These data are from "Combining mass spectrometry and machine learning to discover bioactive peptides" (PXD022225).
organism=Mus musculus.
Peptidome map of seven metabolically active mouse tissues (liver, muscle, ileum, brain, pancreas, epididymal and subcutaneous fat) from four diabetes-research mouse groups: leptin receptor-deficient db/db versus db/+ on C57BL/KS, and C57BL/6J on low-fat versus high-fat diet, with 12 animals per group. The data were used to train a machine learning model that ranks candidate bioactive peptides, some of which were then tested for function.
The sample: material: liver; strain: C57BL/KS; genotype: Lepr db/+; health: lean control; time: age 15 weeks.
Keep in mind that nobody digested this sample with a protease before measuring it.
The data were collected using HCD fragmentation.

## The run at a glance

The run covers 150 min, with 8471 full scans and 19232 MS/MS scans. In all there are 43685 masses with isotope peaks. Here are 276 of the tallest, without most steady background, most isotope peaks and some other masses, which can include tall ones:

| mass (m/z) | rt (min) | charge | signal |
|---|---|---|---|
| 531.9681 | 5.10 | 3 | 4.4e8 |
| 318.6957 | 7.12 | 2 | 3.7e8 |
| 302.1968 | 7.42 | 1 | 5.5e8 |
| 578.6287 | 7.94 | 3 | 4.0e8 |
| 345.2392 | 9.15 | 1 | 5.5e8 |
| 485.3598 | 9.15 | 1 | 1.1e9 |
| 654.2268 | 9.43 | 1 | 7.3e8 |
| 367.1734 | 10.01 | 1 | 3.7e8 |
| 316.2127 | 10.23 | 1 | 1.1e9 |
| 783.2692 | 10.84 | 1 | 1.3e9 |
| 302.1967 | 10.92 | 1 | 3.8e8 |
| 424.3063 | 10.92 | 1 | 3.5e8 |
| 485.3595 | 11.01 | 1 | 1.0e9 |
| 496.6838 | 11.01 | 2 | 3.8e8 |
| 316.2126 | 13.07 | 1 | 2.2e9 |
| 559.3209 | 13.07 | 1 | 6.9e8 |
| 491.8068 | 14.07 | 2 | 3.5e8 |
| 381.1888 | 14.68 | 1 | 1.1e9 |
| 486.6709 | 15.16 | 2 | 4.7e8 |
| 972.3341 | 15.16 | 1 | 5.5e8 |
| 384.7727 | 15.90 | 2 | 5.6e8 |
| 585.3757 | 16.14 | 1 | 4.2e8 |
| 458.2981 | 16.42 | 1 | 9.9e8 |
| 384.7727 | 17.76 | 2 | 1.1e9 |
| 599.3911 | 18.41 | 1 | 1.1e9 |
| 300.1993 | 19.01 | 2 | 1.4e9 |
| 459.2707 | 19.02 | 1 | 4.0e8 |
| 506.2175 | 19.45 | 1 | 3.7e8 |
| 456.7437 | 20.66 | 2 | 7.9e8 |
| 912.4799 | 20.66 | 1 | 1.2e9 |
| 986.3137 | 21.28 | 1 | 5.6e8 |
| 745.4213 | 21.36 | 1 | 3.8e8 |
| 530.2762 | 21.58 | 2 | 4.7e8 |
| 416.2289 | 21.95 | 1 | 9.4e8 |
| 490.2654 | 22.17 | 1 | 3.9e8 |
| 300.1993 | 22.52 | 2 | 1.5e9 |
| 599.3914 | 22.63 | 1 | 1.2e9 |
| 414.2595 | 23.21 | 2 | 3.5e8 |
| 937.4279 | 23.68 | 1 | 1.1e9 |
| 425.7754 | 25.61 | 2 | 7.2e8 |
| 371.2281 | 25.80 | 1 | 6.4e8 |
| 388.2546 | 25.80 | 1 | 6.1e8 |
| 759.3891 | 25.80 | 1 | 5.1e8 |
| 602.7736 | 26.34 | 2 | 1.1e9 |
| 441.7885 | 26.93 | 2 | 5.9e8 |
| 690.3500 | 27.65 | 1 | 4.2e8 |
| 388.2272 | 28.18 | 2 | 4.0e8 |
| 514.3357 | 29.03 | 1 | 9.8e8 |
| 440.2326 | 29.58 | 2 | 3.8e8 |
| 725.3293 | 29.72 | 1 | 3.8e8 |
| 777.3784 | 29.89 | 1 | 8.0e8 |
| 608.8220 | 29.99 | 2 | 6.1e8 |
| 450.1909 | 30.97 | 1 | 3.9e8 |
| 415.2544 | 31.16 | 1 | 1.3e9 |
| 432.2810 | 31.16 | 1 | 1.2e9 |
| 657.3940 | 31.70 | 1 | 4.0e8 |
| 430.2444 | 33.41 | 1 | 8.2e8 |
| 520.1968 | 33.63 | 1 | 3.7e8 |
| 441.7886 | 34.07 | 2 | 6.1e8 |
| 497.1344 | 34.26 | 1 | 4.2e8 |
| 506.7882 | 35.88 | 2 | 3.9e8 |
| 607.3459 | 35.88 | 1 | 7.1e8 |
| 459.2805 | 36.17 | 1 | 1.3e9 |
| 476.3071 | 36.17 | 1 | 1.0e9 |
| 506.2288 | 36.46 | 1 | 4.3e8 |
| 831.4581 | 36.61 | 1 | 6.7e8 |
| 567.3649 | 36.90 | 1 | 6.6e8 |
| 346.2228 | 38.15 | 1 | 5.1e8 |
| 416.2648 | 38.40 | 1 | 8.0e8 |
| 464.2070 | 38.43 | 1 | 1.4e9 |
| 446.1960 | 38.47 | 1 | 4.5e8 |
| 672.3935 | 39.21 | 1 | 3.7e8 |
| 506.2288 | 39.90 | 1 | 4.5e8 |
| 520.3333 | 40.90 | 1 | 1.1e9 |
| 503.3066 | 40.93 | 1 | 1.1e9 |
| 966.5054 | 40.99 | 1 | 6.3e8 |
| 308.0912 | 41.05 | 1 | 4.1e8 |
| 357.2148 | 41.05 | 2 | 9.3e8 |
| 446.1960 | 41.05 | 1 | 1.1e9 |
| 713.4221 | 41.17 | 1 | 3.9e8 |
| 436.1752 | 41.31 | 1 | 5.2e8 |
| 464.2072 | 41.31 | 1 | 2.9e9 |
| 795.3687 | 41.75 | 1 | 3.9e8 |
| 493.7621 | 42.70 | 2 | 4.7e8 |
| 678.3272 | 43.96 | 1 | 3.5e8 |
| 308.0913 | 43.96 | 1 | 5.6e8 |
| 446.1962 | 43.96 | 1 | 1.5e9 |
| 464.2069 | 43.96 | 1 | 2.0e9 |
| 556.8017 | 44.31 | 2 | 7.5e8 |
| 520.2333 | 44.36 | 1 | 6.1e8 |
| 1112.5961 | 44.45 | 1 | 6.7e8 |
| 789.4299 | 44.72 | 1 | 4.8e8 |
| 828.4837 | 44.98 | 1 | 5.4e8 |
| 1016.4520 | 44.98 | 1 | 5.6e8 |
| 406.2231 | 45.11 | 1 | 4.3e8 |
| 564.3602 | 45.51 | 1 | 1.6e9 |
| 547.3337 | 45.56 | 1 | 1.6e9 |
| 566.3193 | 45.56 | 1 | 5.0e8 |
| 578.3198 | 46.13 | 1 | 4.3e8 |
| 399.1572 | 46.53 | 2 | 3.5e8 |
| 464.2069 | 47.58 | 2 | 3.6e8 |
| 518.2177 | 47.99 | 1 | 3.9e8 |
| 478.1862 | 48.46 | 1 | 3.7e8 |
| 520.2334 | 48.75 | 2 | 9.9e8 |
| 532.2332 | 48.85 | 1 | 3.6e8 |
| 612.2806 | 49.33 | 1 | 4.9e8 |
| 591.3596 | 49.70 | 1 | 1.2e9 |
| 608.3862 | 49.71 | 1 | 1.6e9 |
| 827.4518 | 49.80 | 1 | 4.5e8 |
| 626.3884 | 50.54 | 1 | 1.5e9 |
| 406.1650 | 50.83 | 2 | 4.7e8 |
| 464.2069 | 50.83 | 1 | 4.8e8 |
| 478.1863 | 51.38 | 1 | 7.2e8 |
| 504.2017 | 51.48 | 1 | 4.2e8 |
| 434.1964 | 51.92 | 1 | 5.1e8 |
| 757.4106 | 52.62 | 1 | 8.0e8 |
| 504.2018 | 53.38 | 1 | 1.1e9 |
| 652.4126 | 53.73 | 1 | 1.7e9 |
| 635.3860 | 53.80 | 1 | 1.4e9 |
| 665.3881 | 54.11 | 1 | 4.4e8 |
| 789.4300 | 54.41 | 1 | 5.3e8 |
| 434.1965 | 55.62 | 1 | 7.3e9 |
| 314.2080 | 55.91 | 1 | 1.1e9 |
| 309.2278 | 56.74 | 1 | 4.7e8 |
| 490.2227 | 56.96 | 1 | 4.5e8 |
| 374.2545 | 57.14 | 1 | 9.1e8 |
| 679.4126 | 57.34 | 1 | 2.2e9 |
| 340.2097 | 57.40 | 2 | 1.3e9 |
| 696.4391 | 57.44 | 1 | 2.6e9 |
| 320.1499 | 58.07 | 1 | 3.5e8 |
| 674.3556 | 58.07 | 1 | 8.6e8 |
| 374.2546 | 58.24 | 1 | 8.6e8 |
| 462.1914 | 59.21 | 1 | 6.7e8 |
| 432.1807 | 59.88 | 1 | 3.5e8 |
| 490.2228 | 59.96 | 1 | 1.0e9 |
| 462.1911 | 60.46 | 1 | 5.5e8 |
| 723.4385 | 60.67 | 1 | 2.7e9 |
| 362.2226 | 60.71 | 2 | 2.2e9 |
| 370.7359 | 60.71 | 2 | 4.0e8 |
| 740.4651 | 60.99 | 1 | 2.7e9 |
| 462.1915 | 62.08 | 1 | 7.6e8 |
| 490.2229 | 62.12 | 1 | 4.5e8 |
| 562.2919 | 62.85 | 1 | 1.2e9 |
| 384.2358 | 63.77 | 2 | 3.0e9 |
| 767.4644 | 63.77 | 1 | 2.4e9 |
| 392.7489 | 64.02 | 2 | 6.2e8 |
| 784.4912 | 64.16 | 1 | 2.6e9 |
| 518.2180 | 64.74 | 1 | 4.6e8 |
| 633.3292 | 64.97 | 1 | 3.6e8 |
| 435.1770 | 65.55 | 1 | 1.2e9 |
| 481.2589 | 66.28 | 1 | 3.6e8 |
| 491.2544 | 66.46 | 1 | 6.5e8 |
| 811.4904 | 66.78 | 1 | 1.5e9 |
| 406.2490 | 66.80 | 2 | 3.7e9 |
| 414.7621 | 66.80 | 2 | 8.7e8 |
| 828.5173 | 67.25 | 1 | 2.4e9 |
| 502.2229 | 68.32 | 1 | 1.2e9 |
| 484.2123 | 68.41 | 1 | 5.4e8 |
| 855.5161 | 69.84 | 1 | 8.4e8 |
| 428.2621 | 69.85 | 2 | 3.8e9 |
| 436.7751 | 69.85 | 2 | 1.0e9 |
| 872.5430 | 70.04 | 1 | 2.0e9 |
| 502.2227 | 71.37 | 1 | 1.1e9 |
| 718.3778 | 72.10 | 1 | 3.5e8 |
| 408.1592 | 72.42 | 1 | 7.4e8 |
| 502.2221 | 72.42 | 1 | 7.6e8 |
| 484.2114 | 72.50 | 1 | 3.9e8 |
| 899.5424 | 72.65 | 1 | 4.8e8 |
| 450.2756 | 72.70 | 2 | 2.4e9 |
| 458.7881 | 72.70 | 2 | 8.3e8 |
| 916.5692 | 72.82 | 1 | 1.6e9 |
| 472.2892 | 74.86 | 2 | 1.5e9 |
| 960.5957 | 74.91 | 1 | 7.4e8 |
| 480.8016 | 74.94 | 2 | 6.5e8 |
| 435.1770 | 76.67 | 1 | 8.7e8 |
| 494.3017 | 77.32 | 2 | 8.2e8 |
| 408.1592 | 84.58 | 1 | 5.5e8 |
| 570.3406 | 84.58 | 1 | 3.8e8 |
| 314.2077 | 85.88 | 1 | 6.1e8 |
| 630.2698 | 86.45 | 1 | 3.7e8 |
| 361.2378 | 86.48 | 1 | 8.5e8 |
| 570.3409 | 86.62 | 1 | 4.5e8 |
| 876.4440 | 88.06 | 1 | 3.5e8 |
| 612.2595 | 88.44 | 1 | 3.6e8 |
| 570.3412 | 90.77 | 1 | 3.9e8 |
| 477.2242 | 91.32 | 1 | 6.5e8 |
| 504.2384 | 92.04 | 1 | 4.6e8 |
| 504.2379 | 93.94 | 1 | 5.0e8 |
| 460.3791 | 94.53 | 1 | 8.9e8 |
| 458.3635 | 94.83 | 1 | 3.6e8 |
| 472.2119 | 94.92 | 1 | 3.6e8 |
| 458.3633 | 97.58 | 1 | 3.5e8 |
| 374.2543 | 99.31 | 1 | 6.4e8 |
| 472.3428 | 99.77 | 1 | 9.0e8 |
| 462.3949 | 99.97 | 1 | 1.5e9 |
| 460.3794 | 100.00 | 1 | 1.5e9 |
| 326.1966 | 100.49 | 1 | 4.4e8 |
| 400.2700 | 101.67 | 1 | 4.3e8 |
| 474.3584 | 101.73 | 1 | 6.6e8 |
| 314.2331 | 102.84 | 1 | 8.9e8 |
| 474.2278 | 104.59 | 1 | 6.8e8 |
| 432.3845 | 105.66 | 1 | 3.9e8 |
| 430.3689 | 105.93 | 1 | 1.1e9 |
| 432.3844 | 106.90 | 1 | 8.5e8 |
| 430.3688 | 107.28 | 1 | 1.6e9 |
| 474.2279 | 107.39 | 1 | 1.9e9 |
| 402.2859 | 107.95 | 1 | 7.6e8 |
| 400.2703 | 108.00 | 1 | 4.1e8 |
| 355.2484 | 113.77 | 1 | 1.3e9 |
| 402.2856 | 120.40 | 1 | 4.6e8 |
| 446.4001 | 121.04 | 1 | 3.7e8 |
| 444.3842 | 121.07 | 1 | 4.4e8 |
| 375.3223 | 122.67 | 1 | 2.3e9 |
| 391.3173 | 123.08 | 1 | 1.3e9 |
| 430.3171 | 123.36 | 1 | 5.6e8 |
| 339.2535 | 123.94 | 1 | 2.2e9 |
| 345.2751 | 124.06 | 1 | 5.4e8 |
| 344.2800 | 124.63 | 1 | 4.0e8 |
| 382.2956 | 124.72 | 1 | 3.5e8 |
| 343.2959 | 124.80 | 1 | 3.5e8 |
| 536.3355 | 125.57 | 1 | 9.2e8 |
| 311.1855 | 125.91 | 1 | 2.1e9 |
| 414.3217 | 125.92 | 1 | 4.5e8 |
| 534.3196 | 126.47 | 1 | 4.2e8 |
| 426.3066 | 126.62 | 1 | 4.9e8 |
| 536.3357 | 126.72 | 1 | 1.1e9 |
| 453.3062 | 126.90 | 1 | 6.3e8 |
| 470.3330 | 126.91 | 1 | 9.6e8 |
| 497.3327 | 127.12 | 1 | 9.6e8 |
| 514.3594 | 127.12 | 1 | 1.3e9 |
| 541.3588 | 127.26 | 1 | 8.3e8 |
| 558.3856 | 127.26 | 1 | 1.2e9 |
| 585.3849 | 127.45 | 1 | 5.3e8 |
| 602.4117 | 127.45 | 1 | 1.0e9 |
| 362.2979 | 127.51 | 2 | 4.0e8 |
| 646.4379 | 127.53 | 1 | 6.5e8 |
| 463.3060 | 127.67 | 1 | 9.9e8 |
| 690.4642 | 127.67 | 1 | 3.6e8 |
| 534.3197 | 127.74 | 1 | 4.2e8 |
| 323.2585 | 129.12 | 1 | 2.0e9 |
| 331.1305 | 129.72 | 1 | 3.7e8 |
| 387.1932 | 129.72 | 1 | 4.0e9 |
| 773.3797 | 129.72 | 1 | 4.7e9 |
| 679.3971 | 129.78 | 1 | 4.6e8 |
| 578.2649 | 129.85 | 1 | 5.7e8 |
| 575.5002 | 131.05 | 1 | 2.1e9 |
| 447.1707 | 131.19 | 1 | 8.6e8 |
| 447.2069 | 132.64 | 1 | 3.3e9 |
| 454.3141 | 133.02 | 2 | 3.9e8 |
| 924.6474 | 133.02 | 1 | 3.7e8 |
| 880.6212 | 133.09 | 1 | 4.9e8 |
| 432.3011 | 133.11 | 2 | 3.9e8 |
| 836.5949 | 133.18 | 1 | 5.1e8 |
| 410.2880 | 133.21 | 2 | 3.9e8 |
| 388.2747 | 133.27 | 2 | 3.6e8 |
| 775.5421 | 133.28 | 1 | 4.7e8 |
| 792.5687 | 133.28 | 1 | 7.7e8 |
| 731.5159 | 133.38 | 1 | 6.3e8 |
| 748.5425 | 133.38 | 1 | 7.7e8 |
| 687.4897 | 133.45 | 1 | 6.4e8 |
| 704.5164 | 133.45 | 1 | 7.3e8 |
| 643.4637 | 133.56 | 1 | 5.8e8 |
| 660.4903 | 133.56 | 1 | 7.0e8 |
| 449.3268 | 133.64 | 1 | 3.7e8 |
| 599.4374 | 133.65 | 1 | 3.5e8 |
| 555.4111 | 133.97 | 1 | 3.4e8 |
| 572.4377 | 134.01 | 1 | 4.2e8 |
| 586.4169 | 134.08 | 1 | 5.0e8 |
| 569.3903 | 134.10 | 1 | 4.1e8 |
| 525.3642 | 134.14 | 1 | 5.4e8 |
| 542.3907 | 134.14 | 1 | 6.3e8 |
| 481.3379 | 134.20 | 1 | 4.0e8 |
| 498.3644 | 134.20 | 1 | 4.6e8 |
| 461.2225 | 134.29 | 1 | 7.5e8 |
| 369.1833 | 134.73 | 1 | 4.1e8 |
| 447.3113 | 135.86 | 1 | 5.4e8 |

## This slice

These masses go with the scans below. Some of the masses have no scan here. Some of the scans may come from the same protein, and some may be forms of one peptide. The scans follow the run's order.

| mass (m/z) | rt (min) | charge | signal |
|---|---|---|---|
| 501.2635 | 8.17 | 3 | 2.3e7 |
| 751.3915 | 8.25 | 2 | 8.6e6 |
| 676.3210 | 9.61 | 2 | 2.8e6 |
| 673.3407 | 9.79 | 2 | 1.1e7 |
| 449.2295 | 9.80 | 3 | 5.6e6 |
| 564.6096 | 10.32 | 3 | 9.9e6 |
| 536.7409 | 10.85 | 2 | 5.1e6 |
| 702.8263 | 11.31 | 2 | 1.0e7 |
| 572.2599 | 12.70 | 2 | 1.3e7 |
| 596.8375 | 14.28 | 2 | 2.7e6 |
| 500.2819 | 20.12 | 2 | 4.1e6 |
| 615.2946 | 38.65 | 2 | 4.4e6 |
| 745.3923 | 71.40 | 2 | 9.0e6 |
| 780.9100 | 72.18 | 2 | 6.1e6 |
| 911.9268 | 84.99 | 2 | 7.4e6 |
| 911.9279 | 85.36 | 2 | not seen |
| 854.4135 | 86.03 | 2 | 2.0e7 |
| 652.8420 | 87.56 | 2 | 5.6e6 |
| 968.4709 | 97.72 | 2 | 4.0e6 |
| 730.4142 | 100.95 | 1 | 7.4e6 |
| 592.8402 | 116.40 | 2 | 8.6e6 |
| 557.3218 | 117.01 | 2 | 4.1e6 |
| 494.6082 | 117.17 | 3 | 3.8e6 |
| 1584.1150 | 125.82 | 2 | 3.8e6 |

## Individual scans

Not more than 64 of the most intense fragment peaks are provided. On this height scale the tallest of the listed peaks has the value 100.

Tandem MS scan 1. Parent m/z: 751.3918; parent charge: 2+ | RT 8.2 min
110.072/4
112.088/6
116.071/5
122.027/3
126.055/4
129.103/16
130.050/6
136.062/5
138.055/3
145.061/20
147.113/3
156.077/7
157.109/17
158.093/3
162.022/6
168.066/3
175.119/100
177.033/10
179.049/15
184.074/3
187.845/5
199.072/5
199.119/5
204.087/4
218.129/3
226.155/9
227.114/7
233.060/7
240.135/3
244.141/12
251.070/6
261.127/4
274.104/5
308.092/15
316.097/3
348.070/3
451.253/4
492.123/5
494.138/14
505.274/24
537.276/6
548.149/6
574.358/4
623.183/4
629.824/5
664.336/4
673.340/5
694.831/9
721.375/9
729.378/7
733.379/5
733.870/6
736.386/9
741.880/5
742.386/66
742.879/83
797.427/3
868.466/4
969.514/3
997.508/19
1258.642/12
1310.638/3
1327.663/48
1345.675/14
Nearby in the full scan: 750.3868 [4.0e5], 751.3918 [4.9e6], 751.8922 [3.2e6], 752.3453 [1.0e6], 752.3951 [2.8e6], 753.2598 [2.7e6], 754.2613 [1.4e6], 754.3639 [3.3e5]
Top hit: RSPGTGAGLAEKSDR, strong
Peak assignments: 175.119: y1 | 505.274: y4 | 1258.642: y13 | 629.824: y13^2 | 1345.675: y14 | 673.340: y14^2 | 244.141: b2 | 797.427: b9 | 868.466: b10 | 997.508: b11 | 1327.663: b14 | 664.336: b14^2 | 157.109: y1-H2O | 158.093: y1-NH3 | 227.114: b2-NH3 | 1310.638: b14-NH3 | 969.514: a11 | 742.386: precursor-H2O^2 | 742.879: precursor-NH3^2 | 112.088: imm R-NH3

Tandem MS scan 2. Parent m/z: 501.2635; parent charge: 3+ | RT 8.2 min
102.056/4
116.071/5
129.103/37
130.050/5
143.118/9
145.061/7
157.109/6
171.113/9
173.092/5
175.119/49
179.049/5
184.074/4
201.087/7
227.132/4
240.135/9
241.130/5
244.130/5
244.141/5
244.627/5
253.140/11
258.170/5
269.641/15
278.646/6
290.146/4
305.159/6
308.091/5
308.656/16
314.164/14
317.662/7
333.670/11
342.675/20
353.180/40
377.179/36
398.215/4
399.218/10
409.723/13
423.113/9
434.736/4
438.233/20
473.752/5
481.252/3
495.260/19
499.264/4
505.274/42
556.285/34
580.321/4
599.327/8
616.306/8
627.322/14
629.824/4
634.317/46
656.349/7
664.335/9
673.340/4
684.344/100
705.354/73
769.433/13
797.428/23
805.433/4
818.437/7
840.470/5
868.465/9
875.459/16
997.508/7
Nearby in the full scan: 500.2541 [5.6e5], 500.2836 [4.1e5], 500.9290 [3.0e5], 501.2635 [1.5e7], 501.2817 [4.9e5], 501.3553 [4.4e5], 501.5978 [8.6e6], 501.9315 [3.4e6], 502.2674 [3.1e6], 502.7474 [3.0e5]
The same neutral mass as scan 1, in a different charge state and at about the same time. Shared peaks include scan 1's b9, b10, b11, b14^2, y1, y4, y13^2 and y14^2.
Top hit: RSPGTGAGLAEKSDR, very strong
Peak assignments: 175.119: y1 | 290.146: y2 | 377.179: y3 | 505.274: y4 | 253.140: y4^2 | 634.317: y5 | 317.662: y5^2 | 705.354: y6 | 353.180: y6^2 | 818.437: y7 | 409.723: y7^2 | 875.459: y8 | 438.233: y8^2 | 473.752: y9^2 | 629.824: y13^2 | 673.340: y14^2 | 244.141: b2 | 398.215: b4 | 499.264: b5 | 556.285: b6 | 278.646: b6^2 | 627.322: b7 | 314.164: b7^2 | 684.344: b8 | 342.675: b8^2 | 797.428: b9 | 399.218: b9^2 | 868.465: b10 | 434.736: b10^2 | 997.508: b11 | 664.335: b14^2 | 157.109: y1-H2O | 244.627: y4-NH3^2 | 616.306: y5-H2O | 308.656: y5-H2O^2 | 481.252: b5-H2O | 241.130: b5-H2O^2 | 269.641: b6-H2O^2 | 305.159: b7-H2O^2 | 333.670: b8-H2O^2 | 599.327: a7 | 656.349: a8 | 769.433: a9 | 840.470: a10 | 495.260: precursor-H2O^3 | 143.118: GL-CO internal | 171.113: GL internal | 173.092: AE-CO internal | 201.087: AE internal | 102.056: imm E

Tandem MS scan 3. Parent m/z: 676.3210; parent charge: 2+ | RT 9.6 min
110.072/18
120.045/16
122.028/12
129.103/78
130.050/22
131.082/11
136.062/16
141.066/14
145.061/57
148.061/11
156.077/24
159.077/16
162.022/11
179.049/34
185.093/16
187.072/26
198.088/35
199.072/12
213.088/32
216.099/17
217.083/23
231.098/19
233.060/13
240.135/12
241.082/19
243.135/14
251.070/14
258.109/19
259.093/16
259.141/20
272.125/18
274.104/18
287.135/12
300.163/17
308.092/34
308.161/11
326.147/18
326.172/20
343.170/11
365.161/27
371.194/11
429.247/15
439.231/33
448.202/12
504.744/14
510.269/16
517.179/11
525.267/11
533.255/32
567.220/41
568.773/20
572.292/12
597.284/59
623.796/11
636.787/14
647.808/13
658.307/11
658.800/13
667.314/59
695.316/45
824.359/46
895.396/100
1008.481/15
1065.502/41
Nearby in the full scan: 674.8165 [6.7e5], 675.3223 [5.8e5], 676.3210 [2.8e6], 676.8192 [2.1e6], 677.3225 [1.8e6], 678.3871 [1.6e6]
Top hit: GTGAGLAEKSDRCS, very strong
Peak assignments: 365.161: y3 | 567.220: y5 | 695.316: y6 | 824.359: y7 | 895.396: y8 | 448.202: y8^2 | 1008.481: y9 | 504.744: y9^2 | 1065.502: y10 | 533.255: y10^2 | 568.773: y11^2 | 597.284: y12^2 | 647.808: y13^2 | 159.077: b2 | 216.099: b3 | 287.135: b4 | 572.292: b12^2 | 623.796: b13^2 | 141.066: b2-H2O | 198.088: b3-H2O | 326.147: b5-H2O | 439.231: b6-H2O | 510.269: b7-H2O | 131.082: a2 | 259.141: a4 | 667.314: precursor-H2O^2 | 371.194: GLAE internal

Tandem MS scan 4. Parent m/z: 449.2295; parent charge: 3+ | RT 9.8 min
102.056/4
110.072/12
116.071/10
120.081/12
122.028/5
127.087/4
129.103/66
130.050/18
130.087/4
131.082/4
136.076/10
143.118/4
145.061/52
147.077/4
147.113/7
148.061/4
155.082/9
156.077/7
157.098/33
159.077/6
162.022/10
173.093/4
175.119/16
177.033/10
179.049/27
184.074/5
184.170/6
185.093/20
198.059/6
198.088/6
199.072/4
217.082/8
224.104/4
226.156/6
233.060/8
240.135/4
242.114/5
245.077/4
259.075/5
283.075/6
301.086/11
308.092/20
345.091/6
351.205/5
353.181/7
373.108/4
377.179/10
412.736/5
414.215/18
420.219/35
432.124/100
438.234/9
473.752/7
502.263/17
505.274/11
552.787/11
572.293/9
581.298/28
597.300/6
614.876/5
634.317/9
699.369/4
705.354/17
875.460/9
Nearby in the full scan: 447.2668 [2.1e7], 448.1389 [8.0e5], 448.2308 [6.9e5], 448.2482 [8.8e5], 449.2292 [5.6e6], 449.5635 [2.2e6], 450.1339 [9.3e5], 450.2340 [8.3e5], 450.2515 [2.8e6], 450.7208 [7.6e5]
Relative to scan 2, this peptide measures about 156.10 Da lighter. The peaks in common include that scan's y3, y4, y5, y6, y6^2, y8, y8^2 and y9^2. Shifted by that mass: that scan's b4 to 242.114 (b3 here).
Top hit: SPGTGAGLAEKSDR, very strong
Peak assignments: 175.119: y1 | 377.179: y3 | 505.274: y4 | 634.317: y5 | 705.354: y6 | 353.181: y6^2 | 875.460: y8 | 438.234: y8^2 | 473.752: y9^2 | 502.263: y10^2 | 552.787: y11^2 | 581.298: y12^2 | 420.219: y13^3 | 185.093: b2 | 242.114: b3 | 572.293: y12-H2O^2 | 224.104: b3-H2O | 157.098: a2 | 102.056: imm E

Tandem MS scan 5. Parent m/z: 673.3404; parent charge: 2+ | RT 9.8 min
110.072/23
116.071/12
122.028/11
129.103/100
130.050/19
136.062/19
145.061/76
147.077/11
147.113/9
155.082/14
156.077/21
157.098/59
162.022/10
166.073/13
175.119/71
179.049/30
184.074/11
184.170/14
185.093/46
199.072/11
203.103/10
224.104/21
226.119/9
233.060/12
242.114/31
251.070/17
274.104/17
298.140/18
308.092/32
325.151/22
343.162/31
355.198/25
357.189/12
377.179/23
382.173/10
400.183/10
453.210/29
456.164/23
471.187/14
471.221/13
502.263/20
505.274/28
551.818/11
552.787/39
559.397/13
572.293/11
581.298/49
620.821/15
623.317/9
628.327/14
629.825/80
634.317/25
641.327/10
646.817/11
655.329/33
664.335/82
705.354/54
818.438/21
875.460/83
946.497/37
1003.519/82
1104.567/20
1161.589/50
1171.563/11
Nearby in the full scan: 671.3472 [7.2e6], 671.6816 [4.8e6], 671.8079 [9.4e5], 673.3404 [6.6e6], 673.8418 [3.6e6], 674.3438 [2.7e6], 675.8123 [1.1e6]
Same neutral mass as scan 4, at another charge and at about the same time. Shared peaks include scan 4's y3, y4, y5, y6, y8, y10^2, y11^2 and y12^2.
Top hit: SPGTGAGLAEKSDR, very strong
Peak assignments: 175.119: y1 | 377.179: y3 | 505.274: y4 | 634.317: y5 | 705.354: y6 | 818.438: y7 | 875.460: y8 | 946.497: y9 | 1003.519: y10 | 502.263: y10^2 | 1104.567: y11 | 552.787: y11^2 | 1161.589: y12 | 581.298: y12^2 | 629.825: y13^2 | 185.093: b2 | 242.114: b3 | 343.162: b4 | 400.183: b5 | 471.221: b6 | 641.327: b8 | 1171.563: b13 | 572.293: y12-H2O^2 | 620.821: y13-H2O^2 | 224.104: b3-H2O | 325.151: b4-H2O | 382.173: b5-H2O | 453.210: b6-H2O | 623.317: b8-H2O | 157.098: a2 | 664.335: precursor-H2O^2 | 155.082: PG internal

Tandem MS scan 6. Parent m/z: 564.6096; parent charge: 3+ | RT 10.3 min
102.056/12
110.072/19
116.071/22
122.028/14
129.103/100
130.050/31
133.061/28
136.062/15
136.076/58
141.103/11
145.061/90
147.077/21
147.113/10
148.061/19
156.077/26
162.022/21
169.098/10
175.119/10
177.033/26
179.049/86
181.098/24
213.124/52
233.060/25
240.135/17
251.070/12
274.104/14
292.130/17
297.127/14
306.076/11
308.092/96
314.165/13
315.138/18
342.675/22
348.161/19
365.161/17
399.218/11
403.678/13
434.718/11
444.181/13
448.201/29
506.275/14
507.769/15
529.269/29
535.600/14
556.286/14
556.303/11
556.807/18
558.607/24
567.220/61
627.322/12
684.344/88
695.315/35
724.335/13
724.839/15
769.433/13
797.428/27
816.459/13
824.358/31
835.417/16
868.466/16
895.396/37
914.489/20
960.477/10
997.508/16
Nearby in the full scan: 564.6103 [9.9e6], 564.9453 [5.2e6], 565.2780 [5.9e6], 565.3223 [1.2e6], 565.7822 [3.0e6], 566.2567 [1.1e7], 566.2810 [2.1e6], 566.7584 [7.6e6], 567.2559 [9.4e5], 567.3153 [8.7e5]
Against scan 1, this peptide measures about 190.04 Da heavier. Shared peaks include that scan's b9, b10 and b11. Shifted by that mass, divided by the ion's charge: that scan's y1 to 365.161 (y3 here), y4 to 695.315 (y6 here), y13^2 to 724.839 (y15^2 here).
Top hit: RSPGTGAGLAEKSDRCS, very strong
Peak assignments: 365.161: y3 | 567.220: y5 | 695.315: y6 | 348.161: y6^2 | 824.358: y7 | 895.396: y8 | 448.201: y8^2 | 724.839: y15^2 | 556.286: b6 | 627.322: b7 | 314.165: b7^2 | 684.344: b8 | 342.675: b8^2 | 797.428: b9 | 399.218: b9^2 | 868.466: b10 | 997.508: b11 | 403.678: y7-H2O^2 | 769.433: a9 | 558.607: precursor-H2O^3 | 102.056: imm E

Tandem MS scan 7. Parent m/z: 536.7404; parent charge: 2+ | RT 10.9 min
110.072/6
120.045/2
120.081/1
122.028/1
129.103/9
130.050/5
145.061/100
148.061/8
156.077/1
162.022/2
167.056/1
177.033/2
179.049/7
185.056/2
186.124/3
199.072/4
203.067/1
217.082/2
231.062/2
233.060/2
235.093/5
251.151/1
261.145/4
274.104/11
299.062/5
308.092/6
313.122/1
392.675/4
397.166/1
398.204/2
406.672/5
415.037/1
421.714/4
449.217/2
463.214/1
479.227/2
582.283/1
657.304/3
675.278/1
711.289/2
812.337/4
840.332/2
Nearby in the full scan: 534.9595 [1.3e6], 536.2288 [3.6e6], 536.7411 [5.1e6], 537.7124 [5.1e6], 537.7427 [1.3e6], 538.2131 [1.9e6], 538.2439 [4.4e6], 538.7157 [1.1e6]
Top hit: DDGKMQHLE, very strong
Peak assignments: 148.061: y1 | 261.145: y2 | 398.204: y3 | 657.304: y5 | 421.714: y7^2 | 479.227: y8^2 | 231.062: b2 | 675.278: b6 | 812.337: b7 | 406.672: b7^2 | 463.214: b8^2 | 130.050: y1-H2O | 203.067: a2 | 397.166: MQH internal | 110.072: imm H

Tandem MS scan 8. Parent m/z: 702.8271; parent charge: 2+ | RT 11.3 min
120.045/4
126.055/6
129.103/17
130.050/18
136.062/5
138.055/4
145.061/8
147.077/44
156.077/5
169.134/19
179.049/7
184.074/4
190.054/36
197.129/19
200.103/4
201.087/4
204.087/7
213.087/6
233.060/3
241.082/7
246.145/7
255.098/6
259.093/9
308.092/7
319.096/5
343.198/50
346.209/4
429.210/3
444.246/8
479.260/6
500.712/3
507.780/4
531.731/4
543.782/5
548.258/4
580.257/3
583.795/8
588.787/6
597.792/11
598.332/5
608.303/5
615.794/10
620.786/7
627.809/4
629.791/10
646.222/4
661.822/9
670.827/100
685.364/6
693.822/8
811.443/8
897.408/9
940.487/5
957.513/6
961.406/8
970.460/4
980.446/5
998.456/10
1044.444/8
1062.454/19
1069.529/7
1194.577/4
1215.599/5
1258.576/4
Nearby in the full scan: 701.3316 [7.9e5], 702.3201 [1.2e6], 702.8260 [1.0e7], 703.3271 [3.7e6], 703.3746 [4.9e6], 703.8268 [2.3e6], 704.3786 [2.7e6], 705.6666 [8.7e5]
Top hit: (+42.01)-M(+15.99)EEGGRDKTPVQ, very strong
Peak assignments: 147.077: y1 | 246.145: y2 | 343.198: y3 | 444.246: y4 | 957.513: y9 | 479.260: y9^2 | 543.782: y10^2 | 1215.599: y11 | 608.303: y11^2 | 190.054: b1 | 319.096: b2 | 961.406: b8 | 1062.454: b9 | 531.731: b9^2 | 580.257: b10^2 | 1258.576: b11 | 629.791: b11^2 | 130.050: y1-NH3 | 940.487: y9-NH3 | 1069.529: y10-NH3 | 255.098: b2-CH4SO | 897.408: b8-CH4SO | 998.456: b9-CH4SO | 1044.444: b9-H2O | 1194.577: b11-CH4SO | 620.786: b11-H2O^2 | 670.827: precursor-CH4SO^2 | 693.822: precursor-H2O^2 | 169.134: PV-CO internal | 197.129: PV internal | 241.082: EE-H2O internal | 259.093: EE internal

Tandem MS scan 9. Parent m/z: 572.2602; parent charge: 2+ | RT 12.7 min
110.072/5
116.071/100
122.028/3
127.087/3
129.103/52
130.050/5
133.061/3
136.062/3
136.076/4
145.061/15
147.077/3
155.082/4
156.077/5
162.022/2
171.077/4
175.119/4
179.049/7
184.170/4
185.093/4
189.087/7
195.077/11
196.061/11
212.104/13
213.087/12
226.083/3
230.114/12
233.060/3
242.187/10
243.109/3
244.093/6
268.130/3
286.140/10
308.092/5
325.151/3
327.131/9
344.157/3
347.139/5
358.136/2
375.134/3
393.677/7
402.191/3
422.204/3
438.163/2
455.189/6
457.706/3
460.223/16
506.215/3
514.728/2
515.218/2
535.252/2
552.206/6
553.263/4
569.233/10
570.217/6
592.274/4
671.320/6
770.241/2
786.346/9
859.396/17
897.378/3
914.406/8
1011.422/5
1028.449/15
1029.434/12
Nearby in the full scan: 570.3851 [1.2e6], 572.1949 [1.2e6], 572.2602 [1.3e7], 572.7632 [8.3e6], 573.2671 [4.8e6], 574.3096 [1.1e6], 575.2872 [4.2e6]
Top hit: IKCDPNDQNP, strong
Peak assignments: 116.071: y1 | 230.114: y2 | 242.187: b2 | 460.223: b4 | 671.320: b6 | 786.346: b7 | 393.677: b7^2 | 914.406: b8 | 457.706: b8^2 | 1028.449: b9 | 514.728: b9^2 | 212.104: y2-H2O | 213.087: y2-NH3 | 455.189: y4-H2O | 569.233: y5-H2O | 570.217: y5-NH3 | 897.378: b8-NH3 | 1011.422: b9-NH3 | 506.215: b9-NH3^2 | 243.109: QN internal | 244.093: DQ internal | 327.131: DPN internal | 347.139: KCD internal | 358.136: NDQ internal

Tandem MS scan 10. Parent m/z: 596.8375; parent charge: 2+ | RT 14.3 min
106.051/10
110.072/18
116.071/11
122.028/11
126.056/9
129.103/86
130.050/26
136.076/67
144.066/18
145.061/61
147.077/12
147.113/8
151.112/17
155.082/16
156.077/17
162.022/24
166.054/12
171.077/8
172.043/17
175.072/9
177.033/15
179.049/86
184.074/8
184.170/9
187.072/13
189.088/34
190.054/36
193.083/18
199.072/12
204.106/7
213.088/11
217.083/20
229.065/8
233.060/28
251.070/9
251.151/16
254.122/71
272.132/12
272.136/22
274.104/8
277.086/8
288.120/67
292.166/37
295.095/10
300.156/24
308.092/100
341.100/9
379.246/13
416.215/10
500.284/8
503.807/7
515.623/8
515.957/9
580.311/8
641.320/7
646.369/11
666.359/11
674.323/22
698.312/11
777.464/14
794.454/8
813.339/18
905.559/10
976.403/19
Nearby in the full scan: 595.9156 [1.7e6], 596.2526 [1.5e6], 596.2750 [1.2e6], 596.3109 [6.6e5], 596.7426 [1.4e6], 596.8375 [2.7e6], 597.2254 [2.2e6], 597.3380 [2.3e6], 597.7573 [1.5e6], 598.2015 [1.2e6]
Top hit: GELVKHLKPGD, strong
Peak assignments: 288.120: y3 | 416.215: y4 | 666.359: y6 | 794.454: y7 | 503.807: y9^2 | 187.072: b2 | 300.156: b3 | 777.464: b7 | 905.559: b8 | 646.369: b6-H2O | 110.072: imm H

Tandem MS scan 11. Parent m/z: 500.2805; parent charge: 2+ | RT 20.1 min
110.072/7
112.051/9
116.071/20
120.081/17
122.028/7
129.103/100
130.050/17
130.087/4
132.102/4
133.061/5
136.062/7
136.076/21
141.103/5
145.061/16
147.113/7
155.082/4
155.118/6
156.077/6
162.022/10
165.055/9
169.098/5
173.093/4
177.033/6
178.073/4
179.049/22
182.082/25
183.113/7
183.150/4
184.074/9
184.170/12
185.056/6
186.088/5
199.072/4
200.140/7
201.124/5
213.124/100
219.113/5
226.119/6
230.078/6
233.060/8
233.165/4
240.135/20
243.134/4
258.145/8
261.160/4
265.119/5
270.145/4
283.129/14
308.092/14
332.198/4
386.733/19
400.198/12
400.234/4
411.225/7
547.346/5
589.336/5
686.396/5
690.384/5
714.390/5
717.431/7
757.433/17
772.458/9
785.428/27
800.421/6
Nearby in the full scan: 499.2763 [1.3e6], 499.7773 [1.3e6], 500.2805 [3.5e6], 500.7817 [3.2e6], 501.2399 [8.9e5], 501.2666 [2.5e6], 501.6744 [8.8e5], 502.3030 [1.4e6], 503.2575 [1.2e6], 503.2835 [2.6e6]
Top hit: KAFLEKTY, very strong
Peak assignments: 182.082: y1 | 283.129: y2 | 411.225: y3 | 800.421: y6 | 200.140: b2 | 589.336: b5 | 717.431: b6 | 265.119: y2-H2O | 183.113: b2-NH3 | 120.081: imm F | 136.076: imm Y

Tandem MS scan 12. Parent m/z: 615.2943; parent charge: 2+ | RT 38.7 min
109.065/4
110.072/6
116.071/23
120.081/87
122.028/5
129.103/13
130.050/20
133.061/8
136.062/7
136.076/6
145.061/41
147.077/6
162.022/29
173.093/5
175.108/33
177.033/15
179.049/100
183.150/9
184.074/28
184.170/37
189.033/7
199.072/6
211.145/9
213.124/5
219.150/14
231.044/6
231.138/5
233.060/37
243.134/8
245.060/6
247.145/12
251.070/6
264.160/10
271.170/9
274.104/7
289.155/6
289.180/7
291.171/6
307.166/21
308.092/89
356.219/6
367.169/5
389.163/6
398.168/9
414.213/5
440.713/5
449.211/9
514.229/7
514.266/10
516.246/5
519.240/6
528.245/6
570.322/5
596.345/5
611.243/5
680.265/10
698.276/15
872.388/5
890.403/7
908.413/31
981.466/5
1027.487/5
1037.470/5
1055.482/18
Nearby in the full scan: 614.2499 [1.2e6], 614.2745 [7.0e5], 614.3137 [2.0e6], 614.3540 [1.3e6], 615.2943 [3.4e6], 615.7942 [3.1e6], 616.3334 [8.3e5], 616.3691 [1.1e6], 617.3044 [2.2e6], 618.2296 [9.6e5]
Top hit: EEHSQSPLFVG, very strong
Peak assignments: 175.108: y2 | 611.243: b5 | 698.276: b6 | 398.168: b7^2 | 908.413: b8 | 1055.482: b9 | 528.245: b9^2 | 680.265: b6-H2O | 389.163: b7-H2O^2 | 890.403: b8-H2O | 1037.470: b9-H2O | 519.240: b9-H2O^2 | 1027.487: a9 | 110.072: imm H | 120.081: imm F

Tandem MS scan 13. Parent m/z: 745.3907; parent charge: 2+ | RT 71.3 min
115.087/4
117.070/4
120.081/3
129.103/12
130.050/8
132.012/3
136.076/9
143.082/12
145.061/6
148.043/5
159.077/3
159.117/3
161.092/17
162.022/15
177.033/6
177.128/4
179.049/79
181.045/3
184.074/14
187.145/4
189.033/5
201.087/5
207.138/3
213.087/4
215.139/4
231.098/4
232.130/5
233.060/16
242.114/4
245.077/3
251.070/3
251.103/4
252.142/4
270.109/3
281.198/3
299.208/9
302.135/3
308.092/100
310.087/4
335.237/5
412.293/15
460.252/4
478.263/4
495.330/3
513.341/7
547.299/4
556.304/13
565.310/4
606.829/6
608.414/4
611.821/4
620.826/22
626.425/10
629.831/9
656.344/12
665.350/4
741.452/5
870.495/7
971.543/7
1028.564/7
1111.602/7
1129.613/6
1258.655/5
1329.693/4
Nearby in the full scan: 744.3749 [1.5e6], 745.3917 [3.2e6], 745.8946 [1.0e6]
Top hit: KAVLTIDETGTEAAA, very strong
Peak assignments: 161.092: y2 | 232.130: y3 | 299.208: b3 | 412.293: b4 | 513.341: b5 | 626.425: b6 | 741.452: b7 | 870.495: b8 | 971.543: b9 | 1028.564: b10 | 1129.613: b11 | 565.310: b11^2 | 1258.655: b12 | 629.831: b12^2 | 1329.693: b13 | 665.350: b13^2 | 143.082: y2-H2O | 281.198: b3-H2O | 495.330: b5-H2O | 608.414: b6-H2O | 1111.602: b11-H2O | 556.304: b11-H2O^2 | 620.826: b12-H2O^2 | 656.344: b13-H2O^2 | 302.135: TEA internal

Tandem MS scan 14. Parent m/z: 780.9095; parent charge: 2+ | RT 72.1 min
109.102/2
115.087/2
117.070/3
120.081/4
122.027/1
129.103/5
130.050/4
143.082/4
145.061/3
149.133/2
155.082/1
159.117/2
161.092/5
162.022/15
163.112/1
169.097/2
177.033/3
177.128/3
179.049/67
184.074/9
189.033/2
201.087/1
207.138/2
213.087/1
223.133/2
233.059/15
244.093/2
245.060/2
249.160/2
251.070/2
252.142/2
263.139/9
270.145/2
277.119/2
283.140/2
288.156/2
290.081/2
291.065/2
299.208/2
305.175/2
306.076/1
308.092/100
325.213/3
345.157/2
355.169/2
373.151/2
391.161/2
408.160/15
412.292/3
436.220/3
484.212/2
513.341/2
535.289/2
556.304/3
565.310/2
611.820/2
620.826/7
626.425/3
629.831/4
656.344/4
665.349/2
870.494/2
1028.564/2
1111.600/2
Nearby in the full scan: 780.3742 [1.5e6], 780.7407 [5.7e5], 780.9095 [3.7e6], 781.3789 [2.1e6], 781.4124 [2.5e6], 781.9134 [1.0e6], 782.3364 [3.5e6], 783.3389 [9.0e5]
Against scan 13, this peptide measures about 71.04 Da heavier. Recurring here: scan 13's b5, b6, b8, b10, b11^2, b12^2, b13^2 and y2.
Top hit: KAVLTIDETGTEAAAA, strong
Peak assignments: 161.092: y2 | 299.208: b3 | 412.292: b4 | 513.341: b5 | 626.425: b6 | 870.494: b8 | 1028.564: b10 | 565.310: b11^2 | 629.831: b12^2 | 665.349: b13^2 | 143.082: y2-H2O | 1111.600: b11-H2O | 556.304: b11-H2O^2 | 620.826: b12-H2O^2 | 656.344: b13-H2O^2

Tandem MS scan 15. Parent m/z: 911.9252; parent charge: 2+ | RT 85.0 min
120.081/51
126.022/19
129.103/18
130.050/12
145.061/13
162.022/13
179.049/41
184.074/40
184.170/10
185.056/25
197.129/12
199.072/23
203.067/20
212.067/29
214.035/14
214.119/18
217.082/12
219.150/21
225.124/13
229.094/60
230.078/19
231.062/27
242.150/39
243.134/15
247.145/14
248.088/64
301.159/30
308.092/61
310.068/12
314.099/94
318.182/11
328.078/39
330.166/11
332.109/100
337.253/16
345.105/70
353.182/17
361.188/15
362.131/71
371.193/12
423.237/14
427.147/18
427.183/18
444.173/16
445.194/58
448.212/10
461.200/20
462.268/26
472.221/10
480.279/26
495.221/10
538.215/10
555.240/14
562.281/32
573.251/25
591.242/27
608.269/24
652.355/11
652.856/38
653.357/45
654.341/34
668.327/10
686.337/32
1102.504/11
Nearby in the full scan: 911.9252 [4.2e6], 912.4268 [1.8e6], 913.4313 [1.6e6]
Top hit: DSELQLSTGNGLFVNND, very strong
Peak assignments: 248.088: y2 | 362.131: y3 | 461.200: y4 | 608.269: y5 | 203.067: b2 | 332.109: b3 | 445.194: b4 | 573.251: b5 | 686.337: b6 | 1102.504: b11 | 230.078: y2-H2O | 231.062: y2-NH3 | 345.105: y3-NH3 | 444.173: y4-NH3 | 591.242: y5-NH3 | 185.056: b2-H2O | 314.099: b3-H2O | 427.183: b4-H2O | 555.240: b5-H2O | 668.327: b6-H2O | 199.072: SE-H2O internal | 214.119: VN internal | 217.082: SE internal | 219.150: FV-CO internal | 225.124: EL-H2O internal | 229.094: NN internal | 242.150: LQ internal | 243.134: EL internal | 247.145: FV internal | 318.182: GLF internal | 330.166: SEL internal | 353.182: ELQ-H2O internal | 361.188: FVN internal | 371.193: ELQ internal | 120.081: imm F

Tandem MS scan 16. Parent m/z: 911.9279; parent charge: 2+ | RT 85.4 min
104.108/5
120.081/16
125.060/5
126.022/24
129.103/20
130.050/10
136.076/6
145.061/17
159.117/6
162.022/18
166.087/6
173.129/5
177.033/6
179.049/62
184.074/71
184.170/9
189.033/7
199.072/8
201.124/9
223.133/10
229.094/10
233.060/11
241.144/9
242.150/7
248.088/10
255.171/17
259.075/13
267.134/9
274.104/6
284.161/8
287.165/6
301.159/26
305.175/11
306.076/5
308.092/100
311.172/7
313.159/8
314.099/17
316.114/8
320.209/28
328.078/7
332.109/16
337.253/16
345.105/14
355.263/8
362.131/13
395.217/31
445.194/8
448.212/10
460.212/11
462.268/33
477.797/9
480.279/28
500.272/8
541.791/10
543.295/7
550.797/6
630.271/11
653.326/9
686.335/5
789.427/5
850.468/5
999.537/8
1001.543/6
The same precursor as scan 15 and at about the same time. Recurring here: scan 15's b3, b4, b6, y2 and y3.
Top hit: DSELQLSTGNGLFVNND, strong
Peak assignments: 248.088: y2 | 362.131: y3 | 332.109: b3 | 445.194: b4 | 686.335: b6 | 345.105: y3-NH3 | 314.099: b3-H2O | 120.081: imm F

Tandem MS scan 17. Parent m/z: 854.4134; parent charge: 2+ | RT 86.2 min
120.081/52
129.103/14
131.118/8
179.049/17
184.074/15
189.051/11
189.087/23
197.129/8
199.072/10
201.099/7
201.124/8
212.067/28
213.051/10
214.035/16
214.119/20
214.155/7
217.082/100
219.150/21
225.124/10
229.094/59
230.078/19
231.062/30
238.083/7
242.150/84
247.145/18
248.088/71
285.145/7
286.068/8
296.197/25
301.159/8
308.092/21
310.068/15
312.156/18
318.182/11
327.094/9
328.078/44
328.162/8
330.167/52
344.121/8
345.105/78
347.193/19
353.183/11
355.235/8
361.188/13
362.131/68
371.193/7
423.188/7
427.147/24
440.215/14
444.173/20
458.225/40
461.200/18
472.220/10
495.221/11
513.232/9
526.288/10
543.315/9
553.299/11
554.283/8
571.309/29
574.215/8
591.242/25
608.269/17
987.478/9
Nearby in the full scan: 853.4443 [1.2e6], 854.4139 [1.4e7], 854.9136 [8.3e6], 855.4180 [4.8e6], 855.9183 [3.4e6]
Against scan 15, the neutral mass is about 115.02 Da lighter. Recurring here: that scan's y2, y3, y4 and y5. Shifted by that mass: that scan's b3 to 217.082 (b2 here), b4 to 330.167 (b3 here), b5 to 458.225 (b4 here), b6 to 571.309 (b5 here), b11 to 987.478 (b10 here).
Top hit: SELQLSTGNGLFVNND, very strong
Peak assignments: 248.088: y2 | 362.131: y3 | 461.200: y4 | 608.269: y5 | 217.082: b2 | 330.167: b3 | 458.225: b4 | 571.309: b5 | 987.478: b10 | 230.078: y2-H2O | 231.062: y2-NH3 | 344.121: y3-H2O | 345.105: y3-NH3 | 444.173: y4-NH3 | 591.242: y5-NH3 | 199.072: b2-H2O | 312.156: b3-H2O | 440.215: b4-H2O | 553.299: b5-H2O | 554.283: b5-NH3 | 189.087: a2 | 543.315: a5 | 201.099: NN-CO internal | 201.124: LS internal | 214.119: VN internal | 214.155: LQ-CO internal | 219.150: FV-CO internal | 229.094: NN internal | 242.150: LQ internal | 247.145: FV internal | 318.182: GLF internal | 328.162: VNN internal | 353.183: ELQ-H2O internal | 355.235: LQL internal | 361.188: FVN internal | 371.193: ELQ internal | 120.081: imm F

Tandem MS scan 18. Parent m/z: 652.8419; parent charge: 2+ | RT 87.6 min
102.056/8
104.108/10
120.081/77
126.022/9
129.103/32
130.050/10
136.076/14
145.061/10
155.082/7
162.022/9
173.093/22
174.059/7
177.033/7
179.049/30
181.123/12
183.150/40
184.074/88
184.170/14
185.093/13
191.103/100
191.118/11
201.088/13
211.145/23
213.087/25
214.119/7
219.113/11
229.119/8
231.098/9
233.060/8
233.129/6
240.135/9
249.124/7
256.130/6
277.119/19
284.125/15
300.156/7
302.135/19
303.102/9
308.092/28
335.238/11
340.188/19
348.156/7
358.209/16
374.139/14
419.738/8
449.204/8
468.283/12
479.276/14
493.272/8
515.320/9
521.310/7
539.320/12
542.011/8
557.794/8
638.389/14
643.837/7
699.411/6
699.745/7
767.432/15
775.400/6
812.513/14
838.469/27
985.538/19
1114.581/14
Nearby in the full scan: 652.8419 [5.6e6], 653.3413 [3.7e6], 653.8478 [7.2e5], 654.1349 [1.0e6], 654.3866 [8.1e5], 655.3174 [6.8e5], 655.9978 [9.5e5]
Top hit: PLEKAVEAFETA, very strong
Peak assignments: 191.103: y2 | 211.145: b2 | 340.188: b3 | 468.283: b4 | 539.320: b5 | 638.389: b6 | 767.432: b7 | 838.469: b8 | 419.738: b8^2 | 985.538: b9 | 493.272: b9^2 | 1114.581: b10 | 557.794: b10^2 | 173.093: y2-H2O | 302.135: y3-H2O | 449.204: y4-H2O | 521.310: b5-H2O | 183.150: a2 | 643.837: precursor-H2O^2 | 191.118: AF-CO internal | 201.088: EA internal | 213.087: ET-H2O internal | 219.113: AF internal | 229.119: VE internal | 231.098: ET internal | 249.124: FE-CO internal | 277.119: FE internal | 300.156: AVE internal | 348.156: EAF internal | 102.056: imm E | 120.081: imm F

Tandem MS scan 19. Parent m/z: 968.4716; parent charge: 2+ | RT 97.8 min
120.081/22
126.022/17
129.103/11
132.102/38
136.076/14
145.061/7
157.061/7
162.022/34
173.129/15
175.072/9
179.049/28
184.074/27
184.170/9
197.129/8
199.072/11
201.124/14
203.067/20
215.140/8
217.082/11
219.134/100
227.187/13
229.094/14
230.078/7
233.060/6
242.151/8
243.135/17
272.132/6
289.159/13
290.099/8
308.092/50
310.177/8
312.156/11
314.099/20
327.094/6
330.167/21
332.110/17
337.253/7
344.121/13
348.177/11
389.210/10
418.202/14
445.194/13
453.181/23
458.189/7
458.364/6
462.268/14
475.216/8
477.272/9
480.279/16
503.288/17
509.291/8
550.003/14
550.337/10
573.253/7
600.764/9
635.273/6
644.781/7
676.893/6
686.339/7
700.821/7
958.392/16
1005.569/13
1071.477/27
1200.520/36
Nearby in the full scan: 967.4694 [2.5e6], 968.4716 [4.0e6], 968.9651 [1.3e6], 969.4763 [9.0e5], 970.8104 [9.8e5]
Against scan 16, the neutral mass is about 113.09 Da heavier. The peaks in common include scan 16's b3, b4 and b6. Shifted by that mass: that scan's y3 to 475.216 (y4 here).
Top hit: DSELQLSTGNGLFVNNDL, strong
Peak assignments: 132.102: y1 | 475.216: y4 | 203.067: b2 | 332.110: b3 | 445.194: b4 | 573.253: b5 | 686.339: b6 | 458.189: y4-NH3 | 314.099: b3-H2O | 175.072: a2 | 120.081: imm F

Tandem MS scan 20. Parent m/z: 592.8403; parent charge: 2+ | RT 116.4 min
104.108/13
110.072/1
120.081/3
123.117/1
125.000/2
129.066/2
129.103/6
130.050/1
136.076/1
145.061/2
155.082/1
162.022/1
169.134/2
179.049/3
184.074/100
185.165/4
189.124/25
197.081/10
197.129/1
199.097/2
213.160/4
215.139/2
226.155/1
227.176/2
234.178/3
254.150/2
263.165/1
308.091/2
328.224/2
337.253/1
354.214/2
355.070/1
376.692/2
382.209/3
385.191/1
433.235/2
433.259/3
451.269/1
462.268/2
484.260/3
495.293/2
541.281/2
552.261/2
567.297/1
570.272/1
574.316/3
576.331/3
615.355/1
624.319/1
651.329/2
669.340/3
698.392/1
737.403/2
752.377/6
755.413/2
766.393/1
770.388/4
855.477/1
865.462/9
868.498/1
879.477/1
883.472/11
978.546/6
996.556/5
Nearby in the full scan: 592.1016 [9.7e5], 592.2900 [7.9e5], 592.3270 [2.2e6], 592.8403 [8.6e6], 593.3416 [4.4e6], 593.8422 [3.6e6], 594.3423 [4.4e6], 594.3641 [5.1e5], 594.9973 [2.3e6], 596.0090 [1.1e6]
Top hit: GAGPVGMVTLLVA, very strong
Peak assignments: 189.124: y2 | 129.066: b2 | 382.209: b5 | 570.272: b7 | 669.340: b8 | 770.388: b9 | 883.472: b10 | 996.556: b11 | 552.261: b7-H2O | 651.329: b8-H2O | 752.377: b9-H2O | 865.462: b10-H2O | 978.546: b11-H2O | 354.214: a5 | 855.477: a10 | 254.150: GPV internal | 328.224: TLL internal | 385.191: PVGM internal | 484.260: PVGMV internal

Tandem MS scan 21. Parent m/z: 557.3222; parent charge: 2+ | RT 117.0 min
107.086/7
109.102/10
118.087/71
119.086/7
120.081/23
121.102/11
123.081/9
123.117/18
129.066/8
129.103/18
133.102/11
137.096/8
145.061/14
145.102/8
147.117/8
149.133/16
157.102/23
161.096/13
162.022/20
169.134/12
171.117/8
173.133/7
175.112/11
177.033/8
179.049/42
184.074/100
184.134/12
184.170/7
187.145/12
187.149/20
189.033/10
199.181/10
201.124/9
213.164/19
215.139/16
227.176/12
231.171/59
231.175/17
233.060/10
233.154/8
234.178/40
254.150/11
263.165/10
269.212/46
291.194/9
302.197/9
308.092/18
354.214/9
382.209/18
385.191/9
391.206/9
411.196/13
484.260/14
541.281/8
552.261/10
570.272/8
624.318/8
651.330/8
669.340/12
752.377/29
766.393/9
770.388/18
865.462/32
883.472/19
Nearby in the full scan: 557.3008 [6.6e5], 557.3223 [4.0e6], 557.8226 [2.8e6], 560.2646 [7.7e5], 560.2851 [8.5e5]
Against scan 20, this peptide measures about 71.04 Da lighter. The peaks in common include scan 20's b2, b5, b7, b8, b9 and b10. Moved by the same mass: scan 20's y2 to 118.087 (y1 here).
Top hit: GAGPVGMVTLLV, very strong
Peak assignments: 118.087: y1 | 231.171: y2 | 129.066: b2 | 382.209: b5 | 570.272: b7 | 669.340: b8 | 770.388: b9 | 883.472: b10 | 552.261: b7-H2O | 651.330: b8-H2O | 752.377: b9-H2O | 865.462: b10-H2O | 354.214: a5 | 254.150: GPV internal | 385.191: PVGM internal | 484.260: PVGMV internal

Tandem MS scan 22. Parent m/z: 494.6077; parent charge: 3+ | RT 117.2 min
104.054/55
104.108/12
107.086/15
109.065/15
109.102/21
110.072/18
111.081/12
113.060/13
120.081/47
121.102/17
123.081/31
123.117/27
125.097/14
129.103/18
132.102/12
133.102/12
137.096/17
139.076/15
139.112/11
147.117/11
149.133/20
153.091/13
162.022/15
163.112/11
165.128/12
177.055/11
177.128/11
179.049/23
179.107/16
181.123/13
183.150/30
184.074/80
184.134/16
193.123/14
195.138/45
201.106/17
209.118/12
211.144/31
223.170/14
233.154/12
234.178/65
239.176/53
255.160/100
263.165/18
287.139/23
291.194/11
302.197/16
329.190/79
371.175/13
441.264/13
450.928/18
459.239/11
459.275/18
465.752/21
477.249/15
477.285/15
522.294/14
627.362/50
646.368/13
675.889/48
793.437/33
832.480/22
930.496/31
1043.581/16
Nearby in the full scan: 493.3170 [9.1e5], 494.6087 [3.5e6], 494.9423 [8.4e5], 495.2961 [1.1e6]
Top hit: MPPILHFNRPFL, very strong
Peak assignments: 132.102: y1 | 646.368: y5 | 793.437: y6 | 930.496: y7 | 465.752: y7^2 | 1043.581: y8 | 522.294: y8^2 | 627.362: y10^2 | 675.889: y11^2 | 450.928: y11^3 | 201.106: a2 | 104.054: imm M | 110.072: imm H | 120.081: imm F

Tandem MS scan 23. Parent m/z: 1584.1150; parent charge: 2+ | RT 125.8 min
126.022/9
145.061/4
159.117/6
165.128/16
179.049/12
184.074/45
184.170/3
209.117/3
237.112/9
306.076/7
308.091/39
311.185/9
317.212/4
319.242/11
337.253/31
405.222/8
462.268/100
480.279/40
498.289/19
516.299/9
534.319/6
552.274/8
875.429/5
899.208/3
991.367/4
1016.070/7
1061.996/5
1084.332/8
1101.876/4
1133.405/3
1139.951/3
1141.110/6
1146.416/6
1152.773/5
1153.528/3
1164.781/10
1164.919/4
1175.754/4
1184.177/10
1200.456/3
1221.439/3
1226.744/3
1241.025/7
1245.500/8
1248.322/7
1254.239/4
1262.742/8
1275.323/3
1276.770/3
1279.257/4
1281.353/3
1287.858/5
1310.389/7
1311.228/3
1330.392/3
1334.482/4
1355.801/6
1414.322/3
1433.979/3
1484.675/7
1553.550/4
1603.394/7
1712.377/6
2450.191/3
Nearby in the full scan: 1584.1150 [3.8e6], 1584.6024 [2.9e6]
Top hit: none found

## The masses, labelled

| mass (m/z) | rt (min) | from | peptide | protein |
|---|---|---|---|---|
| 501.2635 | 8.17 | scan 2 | RSPGTGAGLAEKSDR | Gjb1 |
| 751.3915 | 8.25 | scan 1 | RSPGTGAGLAEKSDR | Gjb1 |
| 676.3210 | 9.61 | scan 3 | GTGAGLAEKSDRCS | Gjb1 |
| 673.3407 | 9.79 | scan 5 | SPGTGAGLAEKSDR | Gjb1 |
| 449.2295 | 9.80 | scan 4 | SPGTGAGLAEKSDR | Gjb1 |
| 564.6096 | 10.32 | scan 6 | RSPGTGAGLAEKSDRCS | Gjb1 |
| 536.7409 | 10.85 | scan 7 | DDGKMQHLE | Serpina1e (or a close relative) |
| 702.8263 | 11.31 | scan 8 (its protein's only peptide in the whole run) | (+42.01)-M(+15.99)EEGGRDKTPVQ | Psmd2 (rests on one peptide) |
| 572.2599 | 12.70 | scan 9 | IKCDPNDQNP | Sord |
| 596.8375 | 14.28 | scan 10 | GELVKHLKPGD | Sord |
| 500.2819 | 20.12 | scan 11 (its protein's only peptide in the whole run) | KAFLEKTY | Acp1 (rests on one peptide) |
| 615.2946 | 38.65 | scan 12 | EEHSQSPLFVG | Serpina1e |
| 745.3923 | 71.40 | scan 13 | KAVLTIDETGTEAAA | Serpina1e (or a close relative) |
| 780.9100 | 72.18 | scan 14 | KAVLTIDETGTEAAAA | Serpina1e (or a close relative) |
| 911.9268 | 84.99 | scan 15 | DSELQLSTGNGLFVNND | Serpina1e (or a close relative) |
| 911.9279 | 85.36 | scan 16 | DSELQLSTGNGLFVNND | Serpina1e (or a close relative) |
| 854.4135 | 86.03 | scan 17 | SELQLSTGNGLFVNND | Serpina1e (or a close relative) |
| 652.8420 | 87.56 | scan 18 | PLEKAVEAFETA | Sord |
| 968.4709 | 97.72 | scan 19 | DSELQLSTGNGLFVNNDL | Serpina1e (or a close relative) |
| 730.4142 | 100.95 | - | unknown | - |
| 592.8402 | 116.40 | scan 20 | GAGPVGMVTLLVA | Sord |
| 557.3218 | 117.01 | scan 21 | GAGPVGMVTLLV | Sord |
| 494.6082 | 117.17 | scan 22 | MPPILHFNRPFL | Serpina1e |
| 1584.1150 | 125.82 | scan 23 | unknown | - |

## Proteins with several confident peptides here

- Scans 1, 2, 3, 4, 5 and 6: 4 peptides of Gap junction beta-1 protein (Gjb1, P28230). These scans cover residues 265-281 of its 283 residues.
- Scans 7, 12, 13, 14, 15, 16, 17, 19 and 22: 8 peptides of Alpha-1-antitrypsin 1-5 (Serpina1e, Q00898). These scans cover residues 125-142, 274-282, 354-369, 379-390 and 395-405 of its 413 residues. 6 of the peptides could also come from a close relative.
- Scans 9, 10, 18, 20 and 21: 5 peptides of Sorbitol dehydrogenase (Sord, Q64442). These scans cover residues 80-90, 180-192, 327-338 and 348-357 of its 357 residues.